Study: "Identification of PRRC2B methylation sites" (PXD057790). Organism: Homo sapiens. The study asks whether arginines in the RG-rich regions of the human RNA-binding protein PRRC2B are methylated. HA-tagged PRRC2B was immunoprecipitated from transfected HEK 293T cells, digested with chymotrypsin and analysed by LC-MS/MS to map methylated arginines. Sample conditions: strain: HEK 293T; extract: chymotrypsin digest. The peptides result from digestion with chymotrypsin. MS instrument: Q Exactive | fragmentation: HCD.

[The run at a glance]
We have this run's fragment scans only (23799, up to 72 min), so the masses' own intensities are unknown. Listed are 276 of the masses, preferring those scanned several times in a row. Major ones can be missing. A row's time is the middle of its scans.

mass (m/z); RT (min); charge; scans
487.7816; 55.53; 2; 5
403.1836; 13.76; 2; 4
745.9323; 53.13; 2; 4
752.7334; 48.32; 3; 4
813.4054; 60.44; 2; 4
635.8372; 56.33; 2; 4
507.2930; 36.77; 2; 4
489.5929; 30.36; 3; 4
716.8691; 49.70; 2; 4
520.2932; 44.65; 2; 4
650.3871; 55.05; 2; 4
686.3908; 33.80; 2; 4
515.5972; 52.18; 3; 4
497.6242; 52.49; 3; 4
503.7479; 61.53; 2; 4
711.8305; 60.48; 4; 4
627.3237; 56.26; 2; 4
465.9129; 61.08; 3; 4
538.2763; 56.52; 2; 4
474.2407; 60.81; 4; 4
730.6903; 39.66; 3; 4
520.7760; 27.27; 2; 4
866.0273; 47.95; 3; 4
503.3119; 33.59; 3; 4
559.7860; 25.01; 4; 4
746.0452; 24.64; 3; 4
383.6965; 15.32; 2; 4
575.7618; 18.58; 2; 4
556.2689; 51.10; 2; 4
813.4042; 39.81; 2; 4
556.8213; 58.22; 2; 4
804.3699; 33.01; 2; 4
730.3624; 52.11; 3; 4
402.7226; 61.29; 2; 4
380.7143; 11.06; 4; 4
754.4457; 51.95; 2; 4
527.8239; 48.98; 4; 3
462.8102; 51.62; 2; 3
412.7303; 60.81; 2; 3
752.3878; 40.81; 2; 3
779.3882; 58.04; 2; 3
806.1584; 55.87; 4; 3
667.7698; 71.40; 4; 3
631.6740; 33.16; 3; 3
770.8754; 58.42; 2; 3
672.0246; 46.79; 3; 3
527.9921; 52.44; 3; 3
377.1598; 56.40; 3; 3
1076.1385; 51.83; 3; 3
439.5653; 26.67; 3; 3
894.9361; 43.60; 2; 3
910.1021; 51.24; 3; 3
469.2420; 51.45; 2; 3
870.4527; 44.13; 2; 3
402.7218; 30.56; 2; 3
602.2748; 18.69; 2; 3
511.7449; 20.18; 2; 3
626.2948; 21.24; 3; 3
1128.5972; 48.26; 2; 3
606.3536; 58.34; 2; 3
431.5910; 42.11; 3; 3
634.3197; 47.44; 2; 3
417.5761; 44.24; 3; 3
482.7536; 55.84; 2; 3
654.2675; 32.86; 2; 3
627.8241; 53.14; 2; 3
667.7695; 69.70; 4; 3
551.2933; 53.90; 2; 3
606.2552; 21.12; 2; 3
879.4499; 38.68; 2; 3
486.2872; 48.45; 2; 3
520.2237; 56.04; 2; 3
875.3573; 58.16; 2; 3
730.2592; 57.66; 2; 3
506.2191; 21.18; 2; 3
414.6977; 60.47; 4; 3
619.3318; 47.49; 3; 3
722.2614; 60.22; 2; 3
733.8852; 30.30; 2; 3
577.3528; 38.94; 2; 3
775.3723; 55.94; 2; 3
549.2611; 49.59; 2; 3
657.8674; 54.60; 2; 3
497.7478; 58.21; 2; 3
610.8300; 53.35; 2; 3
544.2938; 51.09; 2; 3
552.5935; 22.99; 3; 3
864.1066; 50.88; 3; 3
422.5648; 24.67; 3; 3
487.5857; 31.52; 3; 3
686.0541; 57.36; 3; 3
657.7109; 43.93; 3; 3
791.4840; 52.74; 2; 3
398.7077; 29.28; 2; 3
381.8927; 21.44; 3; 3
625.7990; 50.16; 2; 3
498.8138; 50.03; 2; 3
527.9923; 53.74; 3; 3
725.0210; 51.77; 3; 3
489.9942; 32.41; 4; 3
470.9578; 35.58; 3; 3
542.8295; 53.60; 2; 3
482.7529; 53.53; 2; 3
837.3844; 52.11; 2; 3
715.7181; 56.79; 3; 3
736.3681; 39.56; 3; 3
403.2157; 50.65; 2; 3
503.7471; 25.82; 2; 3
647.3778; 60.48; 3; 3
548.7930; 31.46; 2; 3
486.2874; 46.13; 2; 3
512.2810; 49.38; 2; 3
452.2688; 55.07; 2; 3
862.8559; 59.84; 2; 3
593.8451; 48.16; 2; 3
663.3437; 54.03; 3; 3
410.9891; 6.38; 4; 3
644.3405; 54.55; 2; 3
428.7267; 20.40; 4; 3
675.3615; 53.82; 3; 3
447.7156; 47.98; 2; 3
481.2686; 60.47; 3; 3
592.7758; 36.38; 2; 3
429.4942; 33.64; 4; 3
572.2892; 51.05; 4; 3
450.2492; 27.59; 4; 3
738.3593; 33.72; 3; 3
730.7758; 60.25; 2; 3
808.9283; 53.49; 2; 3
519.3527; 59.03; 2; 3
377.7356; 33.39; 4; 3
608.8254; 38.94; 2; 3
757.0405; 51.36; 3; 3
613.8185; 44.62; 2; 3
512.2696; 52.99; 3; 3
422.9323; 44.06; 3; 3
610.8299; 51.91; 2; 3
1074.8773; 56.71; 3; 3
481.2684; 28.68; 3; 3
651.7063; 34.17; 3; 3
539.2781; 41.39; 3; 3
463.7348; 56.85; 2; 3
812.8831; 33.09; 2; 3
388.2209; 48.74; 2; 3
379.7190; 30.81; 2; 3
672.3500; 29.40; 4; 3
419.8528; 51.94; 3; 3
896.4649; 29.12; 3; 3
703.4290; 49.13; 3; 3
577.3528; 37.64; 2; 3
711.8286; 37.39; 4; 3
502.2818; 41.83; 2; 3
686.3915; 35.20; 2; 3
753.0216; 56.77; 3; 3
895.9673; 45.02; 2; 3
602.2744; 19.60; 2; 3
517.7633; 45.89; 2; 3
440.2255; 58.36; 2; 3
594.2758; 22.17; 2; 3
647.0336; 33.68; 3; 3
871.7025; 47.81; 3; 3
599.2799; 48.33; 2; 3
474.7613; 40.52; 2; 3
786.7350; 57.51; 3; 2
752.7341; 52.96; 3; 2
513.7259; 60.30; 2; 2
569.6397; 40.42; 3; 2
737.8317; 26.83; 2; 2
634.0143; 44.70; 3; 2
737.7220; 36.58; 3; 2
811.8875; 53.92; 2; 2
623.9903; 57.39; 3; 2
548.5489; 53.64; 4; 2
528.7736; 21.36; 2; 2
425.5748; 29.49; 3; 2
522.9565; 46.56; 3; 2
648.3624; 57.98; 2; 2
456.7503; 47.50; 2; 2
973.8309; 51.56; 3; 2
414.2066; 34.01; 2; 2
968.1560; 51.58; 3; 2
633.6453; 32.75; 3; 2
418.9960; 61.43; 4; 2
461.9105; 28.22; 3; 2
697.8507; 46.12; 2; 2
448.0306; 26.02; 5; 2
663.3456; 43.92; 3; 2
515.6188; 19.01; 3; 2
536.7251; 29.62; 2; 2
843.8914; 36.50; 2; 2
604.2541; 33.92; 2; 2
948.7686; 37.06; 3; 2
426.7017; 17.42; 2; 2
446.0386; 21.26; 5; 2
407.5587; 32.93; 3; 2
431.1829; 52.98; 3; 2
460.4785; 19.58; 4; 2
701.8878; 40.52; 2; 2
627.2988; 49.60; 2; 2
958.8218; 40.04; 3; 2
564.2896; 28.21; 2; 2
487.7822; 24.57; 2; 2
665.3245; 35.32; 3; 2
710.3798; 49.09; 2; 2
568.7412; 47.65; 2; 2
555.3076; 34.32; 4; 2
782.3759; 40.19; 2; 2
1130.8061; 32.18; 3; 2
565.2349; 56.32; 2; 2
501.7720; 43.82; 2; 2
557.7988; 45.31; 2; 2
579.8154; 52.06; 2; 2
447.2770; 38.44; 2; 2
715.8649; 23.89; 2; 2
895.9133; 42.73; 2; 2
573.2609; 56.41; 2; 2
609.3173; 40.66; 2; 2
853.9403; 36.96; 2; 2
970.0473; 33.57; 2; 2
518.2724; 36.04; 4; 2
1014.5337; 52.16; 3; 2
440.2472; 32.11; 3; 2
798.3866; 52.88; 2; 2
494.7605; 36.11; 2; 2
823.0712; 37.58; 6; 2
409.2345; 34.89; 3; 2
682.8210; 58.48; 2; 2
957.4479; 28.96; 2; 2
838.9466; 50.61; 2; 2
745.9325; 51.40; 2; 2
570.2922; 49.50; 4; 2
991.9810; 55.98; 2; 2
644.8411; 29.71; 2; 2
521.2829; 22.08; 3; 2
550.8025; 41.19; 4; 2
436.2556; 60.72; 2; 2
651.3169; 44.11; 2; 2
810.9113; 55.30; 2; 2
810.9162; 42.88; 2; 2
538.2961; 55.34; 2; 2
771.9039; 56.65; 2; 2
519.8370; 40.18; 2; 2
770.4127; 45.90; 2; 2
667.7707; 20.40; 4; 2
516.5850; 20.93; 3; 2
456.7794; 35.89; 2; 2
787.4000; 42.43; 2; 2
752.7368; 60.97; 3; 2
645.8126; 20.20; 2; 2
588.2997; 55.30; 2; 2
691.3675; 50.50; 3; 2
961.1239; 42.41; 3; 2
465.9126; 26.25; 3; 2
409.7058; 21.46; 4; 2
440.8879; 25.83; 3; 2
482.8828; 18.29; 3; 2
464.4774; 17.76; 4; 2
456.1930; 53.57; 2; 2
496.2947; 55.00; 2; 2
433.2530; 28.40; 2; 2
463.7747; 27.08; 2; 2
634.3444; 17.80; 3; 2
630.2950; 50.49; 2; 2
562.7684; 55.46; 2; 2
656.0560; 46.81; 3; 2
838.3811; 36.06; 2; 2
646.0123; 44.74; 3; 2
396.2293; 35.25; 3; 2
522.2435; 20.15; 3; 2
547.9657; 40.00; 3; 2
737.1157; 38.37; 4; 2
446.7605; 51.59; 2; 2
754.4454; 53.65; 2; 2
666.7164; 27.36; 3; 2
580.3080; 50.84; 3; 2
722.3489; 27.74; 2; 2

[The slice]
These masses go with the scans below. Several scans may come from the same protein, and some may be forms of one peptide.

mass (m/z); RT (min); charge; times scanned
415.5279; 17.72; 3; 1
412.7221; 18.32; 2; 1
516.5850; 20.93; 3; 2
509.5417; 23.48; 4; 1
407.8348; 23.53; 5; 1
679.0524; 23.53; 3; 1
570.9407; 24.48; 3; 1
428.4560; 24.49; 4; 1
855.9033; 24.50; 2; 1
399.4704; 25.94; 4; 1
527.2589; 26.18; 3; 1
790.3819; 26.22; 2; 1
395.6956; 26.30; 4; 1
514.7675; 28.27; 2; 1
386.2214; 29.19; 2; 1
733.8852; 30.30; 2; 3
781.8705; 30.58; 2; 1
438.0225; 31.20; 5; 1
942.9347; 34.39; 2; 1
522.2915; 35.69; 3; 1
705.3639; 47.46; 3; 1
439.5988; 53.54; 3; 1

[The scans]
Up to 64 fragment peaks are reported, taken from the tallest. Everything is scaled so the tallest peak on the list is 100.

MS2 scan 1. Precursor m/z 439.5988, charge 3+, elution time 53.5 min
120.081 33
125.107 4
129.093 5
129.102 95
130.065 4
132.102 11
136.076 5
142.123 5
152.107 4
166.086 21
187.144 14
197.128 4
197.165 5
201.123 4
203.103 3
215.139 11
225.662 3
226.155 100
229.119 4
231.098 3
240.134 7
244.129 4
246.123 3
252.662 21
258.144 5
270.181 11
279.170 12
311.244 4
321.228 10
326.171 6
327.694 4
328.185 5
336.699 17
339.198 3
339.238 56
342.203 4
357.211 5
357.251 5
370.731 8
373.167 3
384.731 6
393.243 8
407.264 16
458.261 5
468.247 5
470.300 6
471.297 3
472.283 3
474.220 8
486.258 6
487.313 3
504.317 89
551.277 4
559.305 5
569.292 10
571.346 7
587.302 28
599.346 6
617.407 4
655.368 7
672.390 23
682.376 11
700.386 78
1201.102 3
Ranking:
1) LTEKDLIPKLF [secure, 99%]
Fragment assignments: [(166.086, "y1"), (279.170, "y2"), (407.264, "y3"), (504.317, "y4"), (252.662, "y4^2+"), (617.407, "y5"), (215.139, "b2"), (587.302, "b5"), (700.386, "b6"), (197.128, "b2-18"), (326.171, "b3-18"), (569.292, "b5-18"), (682.376, "b6-18"), (187.144, "a2"), (559.305, "a5"), (672.390, "a6"), (201.123, "int(DL-28)"), (203.103, "int(TE-28)"), (226.155, "int(PK)"), (229.119, "int(DL)"), (231.098, "int(TE)"), (240.134, "int(EK-18)"), (244.129, "int(KD)"), (258.144, "int(EK)"), (339.238, "int(IPK)"), (342.203, "int(DLI)"), (357.211, "int(KDL)"), (470.300, "int(KDLI)"), (474.220, "int(TEKD)"), (486.258, "int(EKDL)"), (120.081, "imm F")]

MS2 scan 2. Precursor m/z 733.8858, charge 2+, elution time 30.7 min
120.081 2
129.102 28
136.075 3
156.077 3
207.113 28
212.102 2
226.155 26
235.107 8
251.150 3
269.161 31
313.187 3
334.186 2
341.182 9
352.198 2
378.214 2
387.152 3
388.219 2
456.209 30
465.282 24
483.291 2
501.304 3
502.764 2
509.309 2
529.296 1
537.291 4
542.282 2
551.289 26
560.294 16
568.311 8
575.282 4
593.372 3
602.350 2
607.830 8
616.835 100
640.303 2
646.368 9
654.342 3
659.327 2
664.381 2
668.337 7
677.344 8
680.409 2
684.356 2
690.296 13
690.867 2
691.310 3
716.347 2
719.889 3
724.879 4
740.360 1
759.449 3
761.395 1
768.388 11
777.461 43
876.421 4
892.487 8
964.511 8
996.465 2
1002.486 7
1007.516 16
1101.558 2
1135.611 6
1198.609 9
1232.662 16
Ranking:
1) SFPKDDPSKPVHL [secure, 99%]
Fragment assignments: [(269.161, "y2"), (465.282, "y4"), (593.372, "y5"), (680.409, "y6"), (777.461, "y7"), (892.487, "y8"), (1007.516, "y9"), (1135.611, "y10"), (568.311, "y10^2+"), (1232.662, "y11"), (616.835, "y11^2+"), (235.107, "b2"), (575.282, "b5"), (1002.486, "b9"), (1198.609, "b11"), (668.337, "b12^2+"), (251.150, "y2-18"), (759.449, "y7-18"), (607.830, "y11-18^2+"), (659.327, "b12-18^2+"), (207.113, "a2"), (724.879, "parent-18^2+"), (226.155, "int(PK)"), (313.187, "int(PSK)"), (334.186, "int(PVH)"), (341.182, "int(PKD)"), (456.209, "int(PKDD)"), (509.309, "int(PSKPV)"), (646.368, "int(PSKPVH)"), (120.081, "imm F")]

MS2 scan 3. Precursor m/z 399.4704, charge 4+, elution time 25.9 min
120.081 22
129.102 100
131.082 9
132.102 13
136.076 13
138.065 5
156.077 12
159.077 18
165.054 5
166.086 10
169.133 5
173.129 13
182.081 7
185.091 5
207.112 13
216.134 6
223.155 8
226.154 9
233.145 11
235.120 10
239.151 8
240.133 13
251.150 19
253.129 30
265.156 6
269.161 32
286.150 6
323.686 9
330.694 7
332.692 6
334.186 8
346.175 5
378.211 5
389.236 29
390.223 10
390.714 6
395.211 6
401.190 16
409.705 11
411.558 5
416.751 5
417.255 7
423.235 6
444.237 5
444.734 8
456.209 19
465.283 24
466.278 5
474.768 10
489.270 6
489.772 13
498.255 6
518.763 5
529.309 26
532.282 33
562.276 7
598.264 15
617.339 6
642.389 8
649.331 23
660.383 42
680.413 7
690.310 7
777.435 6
Against scan 2, the neutral mass is about 128.10 Da heavier. The peaks in common include scan 2's y2, y4 and y6.
Ranking:
1) KSFPKDDPSKPVHL [secure, 99%]
Fragment assignments: [(132.102, "y1"), (269.161, "y2"), (465.283, "y4"), (233.145, "y4^2+"), (680.413, "y6"), (389.236, "y7^2+"), (411.558, "y11^3+"), (216.134, "b2"), (409.705, "b7^2+"), (251.150, "y2-18"), (346.175, "b3-17"), (401.190, "b7-17^2+"), (395.211, "parent-17^4+"), (334.186, "int(PVH)"), (456.209, "int(PKDD)"), (120.081, "imm F")]

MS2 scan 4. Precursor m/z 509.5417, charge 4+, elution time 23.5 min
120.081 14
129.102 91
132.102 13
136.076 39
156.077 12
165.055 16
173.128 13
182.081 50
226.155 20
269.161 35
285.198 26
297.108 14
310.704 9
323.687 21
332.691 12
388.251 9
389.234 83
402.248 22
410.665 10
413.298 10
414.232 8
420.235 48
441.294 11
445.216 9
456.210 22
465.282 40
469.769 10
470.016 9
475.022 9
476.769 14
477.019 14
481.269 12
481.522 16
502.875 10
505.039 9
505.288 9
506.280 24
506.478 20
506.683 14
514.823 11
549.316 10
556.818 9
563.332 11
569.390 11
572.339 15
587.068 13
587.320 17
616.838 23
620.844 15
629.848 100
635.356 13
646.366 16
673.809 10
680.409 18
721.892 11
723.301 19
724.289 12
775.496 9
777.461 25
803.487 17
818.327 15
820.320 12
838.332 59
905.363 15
Compared with scan 3, the neutral mass is about 440.29 Da heavier. Shared peaks include scan 3's y1, y2, y4, y6 and y7^2+. Shifted by that mass, divided by the ion's charge: that scan's b7^2+ to 629.848 (b11^2+ here).
Ranking:
1) RGKVKSFPKDDPSKPVHL [secure, 99%]
Fragment assignments: [(132.102, "y1"), (269.161, "y2"), (465.282, "y4"), (680.409, "y6"), (777.461, "y7"), (389.234, "y7^2+"), (616.838, "y11^2+"), (441.294, "b4"), (569.390, "b5"), (285.198, "b5^2+"), (803.487, "b7"), (402.248, "b7^2+"), (514.823, "b9^2+"), (572.339, "b10^2+"), (629.848, "b11^2+"), (420.235, "b11^3+"), (721.892, "b13^2+"), (635.356, "b17^3+"), (563.332, "b10-18^2+"), (620.844, "b11-18^2+"), (413.298, "a4"), (775.496, "a7"), (505.039, "parent-18^4+"), (505.288, "parent-17^4+"), (226.155, "int(PK)"), (456.210, "int(PKDD)"), (646.366, "int(PSKPVH)"), (120.081, "imm F")]

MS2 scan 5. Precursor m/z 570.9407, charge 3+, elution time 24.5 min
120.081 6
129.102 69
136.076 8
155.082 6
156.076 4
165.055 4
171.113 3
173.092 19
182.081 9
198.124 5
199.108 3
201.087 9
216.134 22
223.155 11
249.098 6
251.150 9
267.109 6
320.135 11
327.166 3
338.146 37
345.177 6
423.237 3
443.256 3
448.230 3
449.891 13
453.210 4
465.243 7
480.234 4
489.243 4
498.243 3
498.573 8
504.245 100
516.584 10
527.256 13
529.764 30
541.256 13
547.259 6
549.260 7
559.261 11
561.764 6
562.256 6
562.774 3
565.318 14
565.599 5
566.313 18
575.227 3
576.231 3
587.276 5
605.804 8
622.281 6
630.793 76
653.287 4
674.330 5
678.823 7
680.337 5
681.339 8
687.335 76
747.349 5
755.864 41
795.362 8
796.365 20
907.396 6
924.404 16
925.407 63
Ranking:
1) AEHISDEC[Carbamidomethyl]KRRFY [secure, 99%]
Fragment assignments: [(182.081, "y1"), (465.243, "y6^2+"), (529.764, "y7^2+"), (587.276, "y8^2+"), (630.793, "y9^2+"), (687.335, "y10^2+"), (755.864, "y11^2+"), (504.245, "y11^3+"), (547.259, "y12^3+"), (201.087, "b2"), (338.146, "b3"), (653.287, "b6"), (622.281, "y9-17^2+"), (678.823, "y10-17^2+"), (747.349, "y11-17^2+"), (320.135, "b3-18"), (173.092, "a2"), (453.210, "int(HISD)"), (120.081, "imm F"), (136.076, "imm Y")]

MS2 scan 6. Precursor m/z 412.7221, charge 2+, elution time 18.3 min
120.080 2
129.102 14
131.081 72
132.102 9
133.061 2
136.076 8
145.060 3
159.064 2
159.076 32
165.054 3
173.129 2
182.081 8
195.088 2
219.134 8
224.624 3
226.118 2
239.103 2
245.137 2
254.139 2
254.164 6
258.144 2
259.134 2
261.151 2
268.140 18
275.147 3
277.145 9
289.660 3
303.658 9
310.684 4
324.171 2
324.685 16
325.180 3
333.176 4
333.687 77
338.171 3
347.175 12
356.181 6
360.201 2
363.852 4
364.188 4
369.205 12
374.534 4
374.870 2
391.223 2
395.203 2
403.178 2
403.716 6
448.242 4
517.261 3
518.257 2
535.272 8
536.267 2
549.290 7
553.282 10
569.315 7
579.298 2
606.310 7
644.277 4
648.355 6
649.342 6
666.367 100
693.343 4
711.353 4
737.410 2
Ranking:
1) SAPRHGSL [secure, 99%]
Fragment assignments: [(132.102, "y1"), (219.134, "y2"), (569.315, "y5"), (666.367, "y6"), (333.687, "y6^2+"), (737.410, "y7"), (369.205, "y7^2+"), (159.076, "b2"), (549.290, "b5"), (275.147, "b5^2+"), (606.310, "b6"), (303.658, "b6^2+"), (693.343, "b7"), (347.175, "b7^2+"), (258.144, "y3-18"), (648.355, "y6-18"), (649.342, "y6-17"), (324.685, "y6-18^2+"), (360.201, "y7-18^2+"), (395.203, "b4-17"), (338.171, "b7-18^2+"), (131.081, "a2"), (403.716, "parent-18^2+"), (145.060, "int(GS)"), (195.088, "int(HG)"), (391.223, "int(PRH)"), (448.242, "int(PRHG)"), (535.272, "int(PRHGS)")]

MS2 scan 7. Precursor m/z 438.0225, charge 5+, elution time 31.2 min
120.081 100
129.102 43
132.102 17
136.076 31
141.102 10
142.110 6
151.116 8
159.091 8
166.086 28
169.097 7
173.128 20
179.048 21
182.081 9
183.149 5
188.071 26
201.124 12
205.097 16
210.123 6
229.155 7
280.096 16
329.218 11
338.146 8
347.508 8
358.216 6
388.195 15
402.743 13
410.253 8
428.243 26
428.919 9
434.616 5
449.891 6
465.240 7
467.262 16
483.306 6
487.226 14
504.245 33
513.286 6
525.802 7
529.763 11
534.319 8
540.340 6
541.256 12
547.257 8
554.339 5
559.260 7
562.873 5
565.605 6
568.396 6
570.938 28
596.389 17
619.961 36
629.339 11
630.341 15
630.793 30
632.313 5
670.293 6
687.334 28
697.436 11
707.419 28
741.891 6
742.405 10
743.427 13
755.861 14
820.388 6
Relative to scan 5, this peptide measures about 475.28 Da heavier. The peaks in common include that scan's y1, y6^2+, y7^2+, y9^2+, y10^2+, y11^2+, y11^3+ and y12^3+.
Ranking:
1) KTVFAEHISDEC[Carbamidomethyl]KRRFY [secure, 99%]
Fragment assignments: [(182.081, "y1"), (465.240, "y6^2+"), (529.763, "y7^2+"), (630.793, "y9^2+"), (687.334, "y10^2+"), (755.861, "y11^2+"), (504.245, "y11^3+"), (820.388, "y12^2+"), (547.257, "y12^3+"), (570.938, "y13^3+"), (619.961, "y14^3+"), (329.218, "b3"), (434.616, "parent-17^5+"), (338.146, "int(AEH)"), (120.081, "imm F"), (136.076, "imm Y")]

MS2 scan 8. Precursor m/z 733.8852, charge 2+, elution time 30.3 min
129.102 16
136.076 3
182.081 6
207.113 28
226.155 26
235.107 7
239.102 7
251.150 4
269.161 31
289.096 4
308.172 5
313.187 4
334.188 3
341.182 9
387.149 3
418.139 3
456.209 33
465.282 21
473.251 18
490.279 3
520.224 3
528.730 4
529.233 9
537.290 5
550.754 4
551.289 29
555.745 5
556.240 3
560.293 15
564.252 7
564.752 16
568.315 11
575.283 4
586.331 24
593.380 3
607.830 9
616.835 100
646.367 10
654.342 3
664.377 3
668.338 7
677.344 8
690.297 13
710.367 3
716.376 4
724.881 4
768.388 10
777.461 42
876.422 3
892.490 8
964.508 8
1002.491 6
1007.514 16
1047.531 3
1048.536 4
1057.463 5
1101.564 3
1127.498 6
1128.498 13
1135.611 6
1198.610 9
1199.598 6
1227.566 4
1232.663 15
Same precursor as scan 2 and at about the same time. The peaks in common include scan 2's y5, y7, y8, y9, y10, y10^2+, y11 and y11^2+.
Ranking:
1) SFPKDDPSKPVHL [secure, 99%]
Fragment assignments: [(269.161, "y2"), (465.282, "y4"), (593.380, "y5"), (777.461, "y7"), (892.490, "y8"), (1007.514, "y9"), (1135.611, "y10"), (568.315, "y10^2+"), (1232.663, "y11"), (616.835, "y11^2+"), (235.107, "b2"), (575.283, "b5"), (1002.491, "b9"), (1198.610, "b11"), (668.338, "b12^2+"), (251.150, "y2-18"), (607.830, "y11-18^2+"), (207.113, "a2"), (724.881, "parent-18^2+"), (226.155, "int(PK)"), (313.187, "int(PSK)"), (334.188, "int(PVH)"), (341.182, "int(PKD)"), (456.209, "int(PKDD)"), (646.367, "int(PSKPVH)")]

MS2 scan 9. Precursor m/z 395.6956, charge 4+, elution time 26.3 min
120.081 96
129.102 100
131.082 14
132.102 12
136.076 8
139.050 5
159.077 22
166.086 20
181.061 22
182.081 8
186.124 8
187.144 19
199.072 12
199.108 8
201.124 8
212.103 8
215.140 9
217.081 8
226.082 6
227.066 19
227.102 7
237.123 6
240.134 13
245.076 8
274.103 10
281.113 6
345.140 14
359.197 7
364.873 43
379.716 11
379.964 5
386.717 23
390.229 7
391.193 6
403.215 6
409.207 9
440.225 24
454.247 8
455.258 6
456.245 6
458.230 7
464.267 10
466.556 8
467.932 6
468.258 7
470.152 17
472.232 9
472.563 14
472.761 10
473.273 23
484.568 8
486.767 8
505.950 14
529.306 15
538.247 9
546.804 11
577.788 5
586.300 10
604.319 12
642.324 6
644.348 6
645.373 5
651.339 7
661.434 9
Ranking:
1) QDEDGKKQLEKDF [secure, 99%]
Fragment assignments: [(166.086, "y1"), (281.113, "y2"), (409.207, "y3"), (538.247, "y4"), (651.339, "y5"), (454.247, "y7^2+"), (546.804, "y9^2+"), (364.873, "y9^3+"), (604.319, "y10^2+"), (403.215, "y10^3+"), (484.568, "y12^3+"), (391.193, "b10^3+"), (472.232, "b12^3+"), (226.082, "b2-18"), (227.066, "b2-17"), (470.152, "b4-18"), (345.140, "a3"), (120.081, "imm F"), (472.563, "b12^3+ 13C")]

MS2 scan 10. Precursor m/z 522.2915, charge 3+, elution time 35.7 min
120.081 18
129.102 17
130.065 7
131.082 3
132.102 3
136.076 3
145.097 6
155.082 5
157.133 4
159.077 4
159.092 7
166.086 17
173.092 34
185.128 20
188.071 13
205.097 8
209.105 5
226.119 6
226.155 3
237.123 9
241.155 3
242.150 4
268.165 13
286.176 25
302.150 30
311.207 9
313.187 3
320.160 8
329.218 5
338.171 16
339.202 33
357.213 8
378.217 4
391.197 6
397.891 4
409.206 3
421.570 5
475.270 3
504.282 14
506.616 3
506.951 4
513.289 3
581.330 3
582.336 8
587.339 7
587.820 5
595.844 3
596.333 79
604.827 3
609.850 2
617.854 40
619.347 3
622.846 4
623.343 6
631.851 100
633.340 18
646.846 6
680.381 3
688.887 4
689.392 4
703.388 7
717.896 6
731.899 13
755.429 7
Ranking:
1) TGLVRHERIEAPW at M+1 [probable, 90%]
Fragment assignments: [(205.097, "y1"), (302.150, "y2"), (646.846, "y10^2+"), (703.388, "y11^2+"), (731.899, "y12^2+"), (159.077, "b2"), (475.270, "b8^2+"), (596.333, "b10^2+"), (631.851, "b11^2+"), (680.381, "b12^2+"), (587.820, "b10-17^2+"), (622.846, "b11-18^2+"), (623.343, "b11-17^2+"), (131.082, "a2"), (159.092, "imm W")]

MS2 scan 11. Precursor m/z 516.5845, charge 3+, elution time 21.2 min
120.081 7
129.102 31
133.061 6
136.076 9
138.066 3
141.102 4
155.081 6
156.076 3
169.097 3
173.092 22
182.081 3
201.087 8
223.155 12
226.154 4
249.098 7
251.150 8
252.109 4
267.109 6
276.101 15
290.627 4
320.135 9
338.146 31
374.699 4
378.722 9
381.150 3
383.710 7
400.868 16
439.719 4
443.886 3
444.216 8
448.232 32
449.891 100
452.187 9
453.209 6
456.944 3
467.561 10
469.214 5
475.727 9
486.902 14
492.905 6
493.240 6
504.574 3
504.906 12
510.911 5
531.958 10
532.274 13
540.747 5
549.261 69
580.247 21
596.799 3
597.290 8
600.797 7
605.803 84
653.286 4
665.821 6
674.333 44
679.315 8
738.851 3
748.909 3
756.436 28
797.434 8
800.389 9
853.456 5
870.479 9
Relative to scan 5, this peptide measures about 163.07 Da lighter. Shared peaks include that scan's b2, b3 and b6. Shifted by that mass, divided by the ion's charge: scan 5's y6^2+ to 383.710 (y5^2+ here), y7^2+ to 448.232 (y6^2+ here), y9^2+ to 549.261 (y8^2+ here), y10^2+ to 605.803 (y9^2+ here), y11^2+ to 674.333 (y10^2+ here).
Ranking:
1) AEHISDEC[Carbamidomethyl]KRRF [secure, 98%]
Fragment assignments: [(383.710, "y5^2+"), (448.232, "y6^2+"), (549.261, "y8^2+"), (605.803, "y9^2+"), (674.333, "y10^2+"), (449.891, "y10^3+"), (738.851, "y11^2+"), (492.905, "y11^3+"), (201.087, "b2"), (338.146, "b3"), (653.286, "b6"), (439.719, "y6-17^2+"), (540.747, "y8-17^2+"), (596.799, "y9-18^2+"), (597.290, "y9-17^2+"), (665.821, "y10-17^2+"), (320.135, "b3-18"), (173.092, "a2"), (510.911, "parent-17^3+"), (223.155, "int(HI-28)"), (249.098, "int(EH-18)"), (251.150, "int(HI)"), (267.109, "int(EH)"), (453.209, "int(HISD)"), (120.081, "imm F"), (493.240, "y11^3+ 13C")]
Likely also present: HNEAQVNPERKNL [z=3] - b2 252.109, b3 381.150, b4 452.187, b5 580.247, b6 679.315, y6 756.436, y7 870.479

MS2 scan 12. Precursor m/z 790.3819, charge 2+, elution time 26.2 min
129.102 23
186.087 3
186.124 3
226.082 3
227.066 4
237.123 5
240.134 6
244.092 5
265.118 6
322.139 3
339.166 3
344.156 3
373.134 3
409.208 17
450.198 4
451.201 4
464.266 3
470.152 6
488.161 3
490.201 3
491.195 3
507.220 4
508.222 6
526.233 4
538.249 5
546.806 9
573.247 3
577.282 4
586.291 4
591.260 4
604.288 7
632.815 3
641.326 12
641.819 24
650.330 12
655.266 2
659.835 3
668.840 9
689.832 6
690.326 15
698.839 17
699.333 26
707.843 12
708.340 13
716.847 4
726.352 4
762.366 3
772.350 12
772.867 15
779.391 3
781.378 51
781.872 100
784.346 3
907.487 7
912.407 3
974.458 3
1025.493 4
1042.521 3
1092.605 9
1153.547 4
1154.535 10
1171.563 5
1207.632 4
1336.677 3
The same neutral mass as scan 9, at another charge and at about the same time. The peaks in common include that scan's y3, y4 and y9^2+.
Ranking:
1) QDEDGKKQLEKDF [secure, 99%]
Fragment assignments: [(409.208, "y3"), (538.249, "y4"), (779.391, "y6"), (907.487, "y7"), (1092.605, "y9"), (546.806, "y9^2+"), (1207.632, "y10"), (1336.677, "y11"), (668.840, "y11^2+"), (726.352, "y12^2+"), (244.092, "b2"), (373.134, "b3"), (488.161, "b4"), (1042.521, "b9"), (1171.563, "b10"), (650.330, "b11^2+"), (707.843, "b12^2+"), (762.366, "y6-17"), (659.835, "y11-18^2+"), (226.082, "b2-18"), (227.066, "b2-17"), (470.152, "b4-18"), (655.266, "b6-18"), (784.346, "b7-17"), (912.407, "b8-17"), (1025.493, "b9-17"), (1153.547, "b10-18"), (1154.535, "b10-17"), (577.282, "b10-18^2+"), (641.326, "b11-18^2+"), (641.819, "b11-17^2+"), (698.839, "b12-18^2+"), (699.333, "b12-17^2+"), (781.378, "parent-18^2+"), (781.872, "parent-17^2+"), (186.124, "int(GK)"), (708.340, "b12^2+ 13C")]

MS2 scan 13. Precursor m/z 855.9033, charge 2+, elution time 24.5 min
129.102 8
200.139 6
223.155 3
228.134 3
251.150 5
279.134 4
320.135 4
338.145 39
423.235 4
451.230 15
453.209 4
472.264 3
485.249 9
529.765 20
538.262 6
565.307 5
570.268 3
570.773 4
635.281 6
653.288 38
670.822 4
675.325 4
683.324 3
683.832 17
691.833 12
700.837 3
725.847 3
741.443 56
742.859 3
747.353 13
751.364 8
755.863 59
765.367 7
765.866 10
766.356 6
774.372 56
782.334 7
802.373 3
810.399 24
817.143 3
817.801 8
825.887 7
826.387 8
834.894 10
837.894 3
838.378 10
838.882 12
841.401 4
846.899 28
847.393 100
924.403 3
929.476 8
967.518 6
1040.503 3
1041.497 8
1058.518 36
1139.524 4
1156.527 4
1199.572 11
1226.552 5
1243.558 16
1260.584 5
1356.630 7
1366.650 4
Same neutral mass as scan 5, in a different charge state and at about the same time. Shared peaks include that scan's b3, b6, y7^2+ and y11^2+.
Ranking:
1) AEHISDEC[Carbamidomethyl]KRRFY [secure, 99%]
Fragment assignments: [(485.249, "y3"), (929.476, "y6"), (1058.518, "y7"), (529.765, "y7^2+"), (1260.584, "y9"), (755.863, "y11^2+"), (338.145, "b3"), (451.230, "b4"), (538.262, "b5"), (653.288, "b6"), (782.334, "b7"), (1226.552, "b10"), (691.833, "b11^2+"), (765.367, "b12^2+"), (1040.503, "y7-18"), (1041.497, "y7-17"), (1156.527, "y8-17"), (1243.558, "y9-17"), (1356.630, "y10-17"), (747.353, "y11-17^2+"), (320.135, "b3-18"), (635.281, "b6-18"), (683.324, "b11-17^2+"), (423.235, "a4"), (846.899, "parent-18^2+"), (847.393, "parent-17^2+"), (223.155, "int(HI-28)"), (251.150, "int(HI)"), (453.209, "int(HISD)"), (765.866, "b12^2+ 13C")]

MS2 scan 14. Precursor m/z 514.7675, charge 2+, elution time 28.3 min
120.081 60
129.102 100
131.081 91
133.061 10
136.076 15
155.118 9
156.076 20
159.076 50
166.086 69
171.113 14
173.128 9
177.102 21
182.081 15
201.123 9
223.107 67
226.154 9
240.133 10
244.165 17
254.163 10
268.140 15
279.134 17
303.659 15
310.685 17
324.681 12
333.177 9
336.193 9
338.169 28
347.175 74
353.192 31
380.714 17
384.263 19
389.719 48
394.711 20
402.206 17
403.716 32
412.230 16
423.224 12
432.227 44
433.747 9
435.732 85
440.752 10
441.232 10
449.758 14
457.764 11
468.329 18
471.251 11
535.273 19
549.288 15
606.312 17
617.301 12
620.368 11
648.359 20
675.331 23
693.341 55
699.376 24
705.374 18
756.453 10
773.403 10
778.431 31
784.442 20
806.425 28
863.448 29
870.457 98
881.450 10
Relative to scan 6, the neutral mass is about 204.09 Da heavier. Shared peaks include scan 6's b2, b5, b6, b6^2+, b7 and b7^2+. Moved by the same mass, divided by the ion's charge: that scan's y1 to 336.193 (y3 here), y2 to 423.224 (y4 here), y5 to 773.403 (y7 here), y6 to 870.457 (y8 here), y6^2+ to 435.732 (y8^2+ here).
Ranking:
1) SAPRHGSLGF [secure, 99%]
Fragment assignments: [(166.086, "y1"), (223.107, "y2"), (336.193, "y3"), (423.224, "y4"), (617.301, "y6"), (773.403, "y7"), (870.457, "y8"), (435.732, "y8^2+"), (471.251, "y9^2+"), (159.076, "b2"), (412.230, "b4"), (549.288, "b5"), (606.312, "b6"), (303.659, "b6^2+"), (693.341, "b7"), (347.175, "b7^2+"), (806.425, "b8"), (403.716, "b8^2+"), (863.448, "b9"), (432.227, "b9^2+"), (675.331, "b7-18"), (338.169, "b7-18^2+"), (394.711, "b8-18^2+"), (131.081, "a2"), (778.431, "a8"), (171.113, "int(LG)"), (173.128, "int(SL-28)"), (201.123, "int(SL)"), (254.163, "int(PR)"), (535.273, "int(PRHGS)"), (648.359, "int(PRHGSL)"), (120.081, "imm F")]

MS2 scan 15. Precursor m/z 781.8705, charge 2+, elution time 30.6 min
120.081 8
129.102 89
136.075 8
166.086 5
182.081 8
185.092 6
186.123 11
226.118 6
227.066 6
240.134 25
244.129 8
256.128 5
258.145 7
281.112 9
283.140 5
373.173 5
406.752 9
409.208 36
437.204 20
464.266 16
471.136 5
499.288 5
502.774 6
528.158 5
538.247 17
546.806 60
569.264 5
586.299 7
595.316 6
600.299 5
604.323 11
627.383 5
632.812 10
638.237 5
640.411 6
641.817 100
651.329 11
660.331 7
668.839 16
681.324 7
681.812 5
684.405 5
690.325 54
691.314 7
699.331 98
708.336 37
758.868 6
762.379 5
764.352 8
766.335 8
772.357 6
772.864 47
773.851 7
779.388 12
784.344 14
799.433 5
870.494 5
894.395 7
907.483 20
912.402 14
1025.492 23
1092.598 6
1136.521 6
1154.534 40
Against scan 12, the neutral mass is about 17.02 Da lighter. Recurring here: that scan's y3, y4, y6, y7, y9, y9^2+ and y11^2+. Shifted by that mass, divided by the ion's charge: scan 12's b2 to 227.066, b4 to 471.136, b9 to 1025.492, b10 to 1154.534, b11^2+ to 641.817.
Ranking:
1) [Gln->pyro-Glu]-QDEDGKKQLEKDF [secure, 99%]
Fragment assignments: [(166.086, "y1"), (281.112, "y2"), (409.208, "y3"), (538.247, "y4"), (651.329, "y5"), (779.388, "y6"), (907.483, "y7"), (1092.598, "y9"), (546.806, "y9^2+"), (604.323, "y10^2+"), (668.839, "y11^2+"), (227.066, "b2"), (471.136, "b4"), (528.158, "b5"), (784.344, "b7"), (912.402, "b8"), (1025.492, "b9"), (1154.534, "b10"), (641.817, "b11^2+"), (699.331, "b12^2+"), (762.379, "y6-17"), (595.316, "y10-18^2+"), (660.331, "y11-17^2+"), (638.237, "b6-18"), (766.335, "b7-18"), (894.395, "b8-18"), (1136.521, "b10-18"), (569.264, "b10-17^2+"), (632.812, "b11-18^2+"), (690.325, "b12-18^2+"), (772.864, "parent-18^2+"), (186.123, "int(GK)"), (240.134, "int(EK-18)"), (244.129, "int(KD)"), (258.145, "int(EK)"), (373.173, "int(EKD)"), (499.288, "int(KQLE)"), (120.081, "imm F")]

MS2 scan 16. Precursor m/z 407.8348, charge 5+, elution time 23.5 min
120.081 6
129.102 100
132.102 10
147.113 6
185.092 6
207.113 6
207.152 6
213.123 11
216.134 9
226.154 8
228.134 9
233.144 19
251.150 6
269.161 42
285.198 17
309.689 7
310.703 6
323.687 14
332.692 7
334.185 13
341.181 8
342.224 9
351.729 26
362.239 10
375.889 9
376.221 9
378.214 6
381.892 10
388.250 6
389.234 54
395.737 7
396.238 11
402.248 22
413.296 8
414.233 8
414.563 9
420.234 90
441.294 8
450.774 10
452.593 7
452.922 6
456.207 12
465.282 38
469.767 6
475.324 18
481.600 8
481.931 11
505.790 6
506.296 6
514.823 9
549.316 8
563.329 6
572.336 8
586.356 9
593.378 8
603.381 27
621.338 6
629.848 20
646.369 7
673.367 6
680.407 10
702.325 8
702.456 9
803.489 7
The same neutral mass as scan 4, in a different charge state and at about the same time. The peaks in common include that scan's b10^2+, b11^2+, b11^3+, y1, y2, y4, y6 and y7^2+.
Ranking:
1) RGKVKSFPKDDPSKPVHL [secure, 99%]
Fragment assignments: [(132.102, "y1"), (269.161, "y2"), (465.282, "y4"), (233.144, "y4^2+"), (593.378, "y5"), (680.407, "y6"), (389.234, "y7^2+"), (342.224, "b3"), (441.294, "b4"), (285.198, "b5^2+"), (803.489, "b7"), (402.248, "b7^2+"), (450.774, "b8^2+"), (514.823, "b9^2+"), (572.336, "b10^2+"), (381.892, "b10^3+"), (629.848, "b11^2+"), (420.234, "b11^3+"), (481.600, "b13^3+"), (251.150, "y2-18"), (563.329, "b10-18^2+"), (621.338, "b11-17^2+"), (413.296, "a4"), (185.092, "int(PS)"), (216.134, "int(KS)"), (226.154, "int(PK)"), (334.185, "int(PVH)"), (341.181, "int(PKD)"), (456.207, "int(PKDD)"), (646.369, "int(PSKPVH)"), (120.081, "imm F"), (481.931, "b13^3+ 13C")]

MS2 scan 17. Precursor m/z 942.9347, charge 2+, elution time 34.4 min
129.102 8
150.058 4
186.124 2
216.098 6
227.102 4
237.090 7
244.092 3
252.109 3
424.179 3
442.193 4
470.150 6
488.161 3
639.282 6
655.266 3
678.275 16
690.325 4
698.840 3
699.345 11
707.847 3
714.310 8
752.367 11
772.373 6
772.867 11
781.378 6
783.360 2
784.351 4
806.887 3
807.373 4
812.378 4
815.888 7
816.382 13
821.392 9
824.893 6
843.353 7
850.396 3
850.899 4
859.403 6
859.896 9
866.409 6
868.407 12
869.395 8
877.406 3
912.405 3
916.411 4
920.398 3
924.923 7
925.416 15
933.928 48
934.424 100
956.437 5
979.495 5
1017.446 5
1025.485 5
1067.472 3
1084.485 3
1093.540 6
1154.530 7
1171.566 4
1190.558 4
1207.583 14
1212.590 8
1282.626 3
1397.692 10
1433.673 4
Compared with scan 9, this peptide measures about 305.10 Da heavier. Shifted by that mass: scan 9's y3 to 714.310 (y6 here), y4 to 843.353 (y7 here), y5 to 956.437 (y8 here).
Ranking:
1) QDEDGKKQLEKDFSSM [secure, 99%]
Fragment assignments: [(150.058, "y1"), (237.090, "y2"), (714.310, "y6"), (843.353, "y7"), (956.437, "y8"), (1084.485, "y9"), (1212.590, "y10"), (821.392, "y14^2+"), (244.092, "b2"), (488.161, "b4"), (1171.566, "b10"), (707.847, "b12^2+"), (781.378, "b13^2+"), (824.893, "b14^2+"), (868.407, "b15^2+"), (1067.472, "y9-17"), (812.378, "y14-18^2+"), (470.150, "b4-18"), (655.266, "b6-18"), (783.360, "b7-18"), (784.351, "b7-17"), (912.405, "b8-17"), (1025.485, "b9-17"), (1154.530, "b10-17"), (1282.626, "b11-17"), (698.840, "b12-18^2+"), (772.373, "b13-18^2+"), (772.867, "b13-17^2+"), (815.888, "b14-18^2+"), (816.382, "b14-17^2+"), (859.403, "b15-18^2+"), (859.896, "b15-17^2+"), (216.098, "a2"), (933.928, "parent-18^2+"), (934.424, "parent-17^2+"), (186.124, "int(GK)")]

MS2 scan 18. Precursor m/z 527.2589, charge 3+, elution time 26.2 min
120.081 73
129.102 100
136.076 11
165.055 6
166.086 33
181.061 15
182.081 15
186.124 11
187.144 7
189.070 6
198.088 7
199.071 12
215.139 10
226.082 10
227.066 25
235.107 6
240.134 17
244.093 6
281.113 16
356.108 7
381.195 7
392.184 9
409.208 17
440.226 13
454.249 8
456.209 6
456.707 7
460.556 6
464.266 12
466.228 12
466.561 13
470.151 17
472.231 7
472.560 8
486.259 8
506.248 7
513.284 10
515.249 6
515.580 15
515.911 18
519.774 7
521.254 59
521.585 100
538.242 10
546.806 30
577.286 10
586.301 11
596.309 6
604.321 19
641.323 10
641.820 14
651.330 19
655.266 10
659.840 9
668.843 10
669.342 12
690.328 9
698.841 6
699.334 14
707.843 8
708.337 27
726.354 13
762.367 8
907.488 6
Same neutral mass as scan 9, in a different charge state and at about the same time. Recurring here: that scan's y1, y2, y3, y5, y7^2+, y9^2+ and y10^2+.
Ranking:
1) QDEDGKKQLEKDF [secure, 99%]
Fragment assignments: [(166.086, "y1"), (281.113, "y2"), (409.208, "y3"), (651.330, "y5"), (907.488, "y7"), (454.249, "y7^2+"), (546.806, "y9^2+"), (604.321, "y10^2+"), (668.843, "y11^2+"), (726.354, "y12^2+"), (244.093, "b2"), (707.843, "b12^2+"), (392.184, "y3-17"), (762.367, "y6-17"), (381.195, "y6-18^2+"), (659.840, "y11-18^2+"), (226.082, "b2-18"), (227.066, "b2-17"), (356.108, "b3-17"), (470.151, "b4-18"), (655.266, "b6-18"), (456.707, "b8-17^2+"), (641.323, "b11-18^2+"), (641.820, "b11-17^2+"), (698.841, "b12-18^2+"), (699.334, "b12-17^2+"), (521.254, "parent-18^3+"), (521.585, "parent-17^3+"), (186.124, "int(GK)"), (486.259, "int(LEKD)"), (120.081, "imm F"), (669.342, "y11^2+ 13C")]

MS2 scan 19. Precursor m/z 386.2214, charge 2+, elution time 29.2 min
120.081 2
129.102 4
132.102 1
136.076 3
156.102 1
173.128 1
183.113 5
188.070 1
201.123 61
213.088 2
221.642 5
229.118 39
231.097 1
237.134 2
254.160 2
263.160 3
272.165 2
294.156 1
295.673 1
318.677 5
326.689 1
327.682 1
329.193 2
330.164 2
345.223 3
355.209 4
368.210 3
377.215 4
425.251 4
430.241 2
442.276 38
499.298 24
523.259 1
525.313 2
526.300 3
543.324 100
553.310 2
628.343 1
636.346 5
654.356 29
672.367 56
Ranking:
1) VETPRGL [secure, 99%]
Fragment assignments: [(132.102, "y1"), (345.223, "y3"), (442.276, "y4"), (221.642, "y4^2+"), (543.324, "y5"), (272.165, "y5^2+"), (672.367, "y6"), (229.118, "b2"), (330.164, "b3"), (425.251, "y4-17"), (525.313, "y5-18"), (526.300, "y5-17"), (263.160, "y5-18^2+"), (654.356, "y6-18"), (327.682, "y6-18^2+"), (201.123, "a2"), (377.215, "parent-18^2+"), (213.088, "int(ET-18)"), (231.097, "int(ET)"), (254.160, "int(PR)"), (355.209, "int(TPR)")]

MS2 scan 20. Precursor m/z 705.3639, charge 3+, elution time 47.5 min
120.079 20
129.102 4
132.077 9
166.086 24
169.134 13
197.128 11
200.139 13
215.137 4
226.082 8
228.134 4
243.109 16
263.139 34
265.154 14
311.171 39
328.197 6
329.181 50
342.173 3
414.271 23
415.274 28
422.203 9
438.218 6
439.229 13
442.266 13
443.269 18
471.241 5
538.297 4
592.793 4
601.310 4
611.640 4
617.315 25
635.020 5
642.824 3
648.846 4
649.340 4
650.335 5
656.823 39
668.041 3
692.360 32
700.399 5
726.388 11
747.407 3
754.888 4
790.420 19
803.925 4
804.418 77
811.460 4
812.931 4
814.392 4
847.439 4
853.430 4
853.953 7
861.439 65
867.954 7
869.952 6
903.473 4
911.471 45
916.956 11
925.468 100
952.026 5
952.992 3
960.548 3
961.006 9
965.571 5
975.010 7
Ranking:
1) DWARERLEQQVPVNQVF [secure, 99%]
Fragment assignments: [(166.086, "y1"), (265.154, "y2"), (814.392, "b6"), (592.793, "b9^2+"), (656.823, "b10^2+"), (754.888, "b12^2+"), (804.418, "b13^2+"), (861.439, "b14^2+"), (925.468, "b15^2+"), (975.010, "b16^2+"), (916.956, "b15-17^2+"), (311.171, "int(PVN)"), (439.229, "int(PVNQ)"), (538.297, "int(PVNQV)"), (120.079, "imm F")]

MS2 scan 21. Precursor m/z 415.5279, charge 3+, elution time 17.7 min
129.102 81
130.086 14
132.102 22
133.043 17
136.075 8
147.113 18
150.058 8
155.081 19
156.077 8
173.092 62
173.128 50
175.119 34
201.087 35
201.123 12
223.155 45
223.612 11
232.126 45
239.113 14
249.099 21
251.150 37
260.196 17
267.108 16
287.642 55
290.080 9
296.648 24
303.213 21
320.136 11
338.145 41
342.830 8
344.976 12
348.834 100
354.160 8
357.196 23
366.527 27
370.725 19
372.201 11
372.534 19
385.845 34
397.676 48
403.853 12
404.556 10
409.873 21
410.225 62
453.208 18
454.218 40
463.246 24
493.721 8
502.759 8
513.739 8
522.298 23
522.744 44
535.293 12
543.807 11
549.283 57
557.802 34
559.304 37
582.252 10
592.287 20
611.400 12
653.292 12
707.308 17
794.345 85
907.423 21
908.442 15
Against scan 11, the neutral mass is about 303.17 Da lighter. Shared peaks include scan 11's b2, b3 and b6. Moved by the same mass, divided by the ion's charge: scan 11's y5^2+ to 232.126 (y3^2+ here), y6^2+ to 296.648 (y4^2+ here), y8^2+ to 397.676 (y6^2+ here), y9^2+ to 454.218 (y7^2+ here), y10^2+ to 522.744 (y8^2+ here).
Ranking:
1) AEHISDEC[Carbamidomethyl]KR [secure, 99%]
Fragment assignments: [(175.119, "y1"), (303.213, "y2"), (463.246, "y3"), (232.126, "y3^2+"), (592.287, "y4"), (296.648, "y4^2+"), (707.308, "y5"), (354.160, "y5^2+"), (794.345, "y6"), (397.676, "y6^2+"), (907.423, "y7"), (454.218, "y7^2+"), (522.744, "y8^2+"), (348.834, "y8^3+"), (201.087, "b2"), (338.145, "b3"), (653.292, "b6"), (223.612, "y3-17^2+"), (287.642, "y4-18^2+"), (513.739, "y8-18^2+"), (320.136, "b3-18"), (173.092, "a2"), (453.208, "int(HISD)"), (133.043, "imm C(cam)")]

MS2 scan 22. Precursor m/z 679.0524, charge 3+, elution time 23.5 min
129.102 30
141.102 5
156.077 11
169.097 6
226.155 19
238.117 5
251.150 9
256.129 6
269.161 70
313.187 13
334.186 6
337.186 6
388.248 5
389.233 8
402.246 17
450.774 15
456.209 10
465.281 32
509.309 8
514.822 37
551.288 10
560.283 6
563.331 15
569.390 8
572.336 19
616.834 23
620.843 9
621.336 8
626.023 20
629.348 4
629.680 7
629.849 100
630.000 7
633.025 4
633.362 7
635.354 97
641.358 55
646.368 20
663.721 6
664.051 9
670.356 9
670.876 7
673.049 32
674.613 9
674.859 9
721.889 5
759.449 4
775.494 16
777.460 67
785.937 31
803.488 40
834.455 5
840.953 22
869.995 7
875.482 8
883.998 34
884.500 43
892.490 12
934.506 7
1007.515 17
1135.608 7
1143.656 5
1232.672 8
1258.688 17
The same neutral mass as scan 16, in a different charge state and at about the same time. The peaks in common include scan 16's b7^2+, b8^2+, b9^2+, b10^2+, b11^2+, y2, y4 and y7^2+.
Ranking:
1) RGKVKSFPKDDPSKPVHL [secure, 99%]
Fragment assignments: [(269.161, "y2"), (465.281, "y4"), (777.460, "y7"), (389.233, "y7^2+"), (892.490, "y8"), (1007.515, "y9"), (1135.608, "y10"), (1232.672, "y11"), (616.834, "y11^2+"), (569.390, "b5"), (803.488, "b7"), (402.246, "b7^2+"), (450.774, "b8^2+"), (514.822, "b9^2+"), (1143.656, "b10"), (572.336, "b10^2+"), (1258.688, "b11"), (629.849, "b11^2+"), (721.889, "b13^2+"), (785.937, "b14^2+"), (883.998, "b16^2+"), (251.150, "y2-18"), (759.449, "y7-18"), (563.331, "b10-18^2+"), (620.843, "b11-18^2+"), (621.336, "b11-17^2+"), (875.482, "b16-17^2+"), (775.494, "a7"), (673.049, "parent-18^3+"), (226.155, "int(PK)"), (313.187, "int(PSK)"), (334.186, "int(PVH)"), (456.209, "int(PKDD)"), (509.309, "int(PSKPV)"), (646.368, "int(PSKPVH)"), (884.500, "b16^2+ 13C")]

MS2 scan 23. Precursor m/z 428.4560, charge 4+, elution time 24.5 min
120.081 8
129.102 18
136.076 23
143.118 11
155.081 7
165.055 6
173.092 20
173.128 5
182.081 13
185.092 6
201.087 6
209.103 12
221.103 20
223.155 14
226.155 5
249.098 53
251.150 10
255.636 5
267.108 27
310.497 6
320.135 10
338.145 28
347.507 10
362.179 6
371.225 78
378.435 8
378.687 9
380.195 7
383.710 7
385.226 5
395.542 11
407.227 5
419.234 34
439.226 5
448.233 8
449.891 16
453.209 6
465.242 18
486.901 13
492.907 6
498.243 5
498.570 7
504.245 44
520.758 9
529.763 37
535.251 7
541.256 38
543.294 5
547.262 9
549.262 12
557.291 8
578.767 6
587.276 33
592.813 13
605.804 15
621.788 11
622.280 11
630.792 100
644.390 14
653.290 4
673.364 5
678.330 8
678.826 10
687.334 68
The same neutral mass as scan 13, in a different charge state and at about the same time. The peaks in common include that scan's b3, b6 and y7^2+.
Ranking:
1) AEHISDEC[Carbamidomethyl]KRRFY [secure, 99%]
Fragment assignments: [(182.081, "y1"), (385.226, "y5^2+"), (465.242, "y6^2+"), (310.497, "y6^3+"), (529.763, "y7^2+"), (587.276, "y8^2+"), (630.792, "y9^2+"), (687.334, "y10^2+"), (504.245, "y11^3+"), (378.435, "y11^4+"), (547.262, "y12^3+"), (201.087, "b2"), (338.145, "b3"), (653.290, "b6"), (520.758, "y7-18^2+"), (578.767, "y8-17^2+"), (621.788, "y9-18^2+"), (622.280, "y9-17^2+"), (678.330, "y10-18^2+"), (678.826, "y10-17^2+"), (320.135, "b3-18"), (173.092, "a2"), (223.155, "int(HI-28)"), (249.098, "int(EH-18)"), (251.150, "int(HI)"), (267.108, "int(EH)"), (380.195, "int(EHI)"), (453.209, "int(HISD)"), (120.081, "imm F"), (136.076, "imm Y"), (378.687, "y11^4+ 13C")]

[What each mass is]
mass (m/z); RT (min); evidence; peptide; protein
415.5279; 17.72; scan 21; AEHISDEC[Carbamidomethyl]KR; RPL3
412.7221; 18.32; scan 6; SAPRHGSL; RPL3 (or a close relative)
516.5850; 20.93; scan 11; AEHISDEC[Carbamidomethyl]KRRF; RPL3
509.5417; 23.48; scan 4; RGKVKSFPKDDPSKPVHL; RPL3
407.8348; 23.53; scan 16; RGKVKSFPKDDPSKPVHL; RPL3
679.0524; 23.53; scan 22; RGKVKSFPKDDPSKPVHL; RPL3
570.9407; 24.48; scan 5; AEHISDEC[Carbamidomethyl]KRRFY; RPL3
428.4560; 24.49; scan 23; AEHISDEC[Carbamidomethyl]KRRFY; RPL3
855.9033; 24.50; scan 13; AEHISDEC[Carbamidomethyl]KRRFY; RPL3
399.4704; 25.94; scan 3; KSFPKDDPSKPVHL; RPL3
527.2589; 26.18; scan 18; QDEDGKKQLEKDF; RPL3
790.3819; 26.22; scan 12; QDEDGKKQLEKDF; RPL3
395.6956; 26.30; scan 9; QDEDGKKQLEKDF; RPL3
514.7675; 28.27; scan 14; SAPRHGSLGF; RPL3
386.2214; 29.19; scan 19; VETPRGL; RPL3
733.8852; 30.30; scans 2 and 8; SFPKDDPSKPVHL; RPL3
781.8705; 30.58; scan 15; [Gln->pyro-Glu]-QDEDGKKQLEKDF; RPL3
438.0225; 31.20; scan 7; KTVFAEHISDEC[Carbamidomethyl]KRRFY; RPL3
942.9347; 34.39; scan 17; QDEDGKKQLEKDFSSM; RPL3
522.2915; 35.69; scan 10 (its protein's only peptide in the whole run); TGLVRHERIEAPW at M+1; MRPL17 (rests on one peptide)
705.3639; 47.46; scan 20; DWARERLEQQVPVNQVF; RPL3
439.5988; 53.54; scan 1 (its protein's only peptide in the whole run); LTEKDLIPKLF; MRPL17 (rests on one peptide)

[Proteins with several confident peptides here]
- Scans 1 and 10: 2 peptides of Large ribosomal subunit protein bL17m (MRPL17, Q9NRX2). These scans cover residues 34-46 and 80-90 of its 175 residues.
- Scans 2, 3, 4, 5, 6, 7, 8, 9, 11, 12, 13, 14, 15, 16, 17, 18, 19, 20, 21, 22 and 23: 13 peptides of Large ribosomal subunit protein uL3 (RPL3, P39023). These scans cover residues 7-16, 26-43, 93-99, 103-119, 138-153 and 195-211 of its 403 residues. 1 of the peptides could also come from a close relative.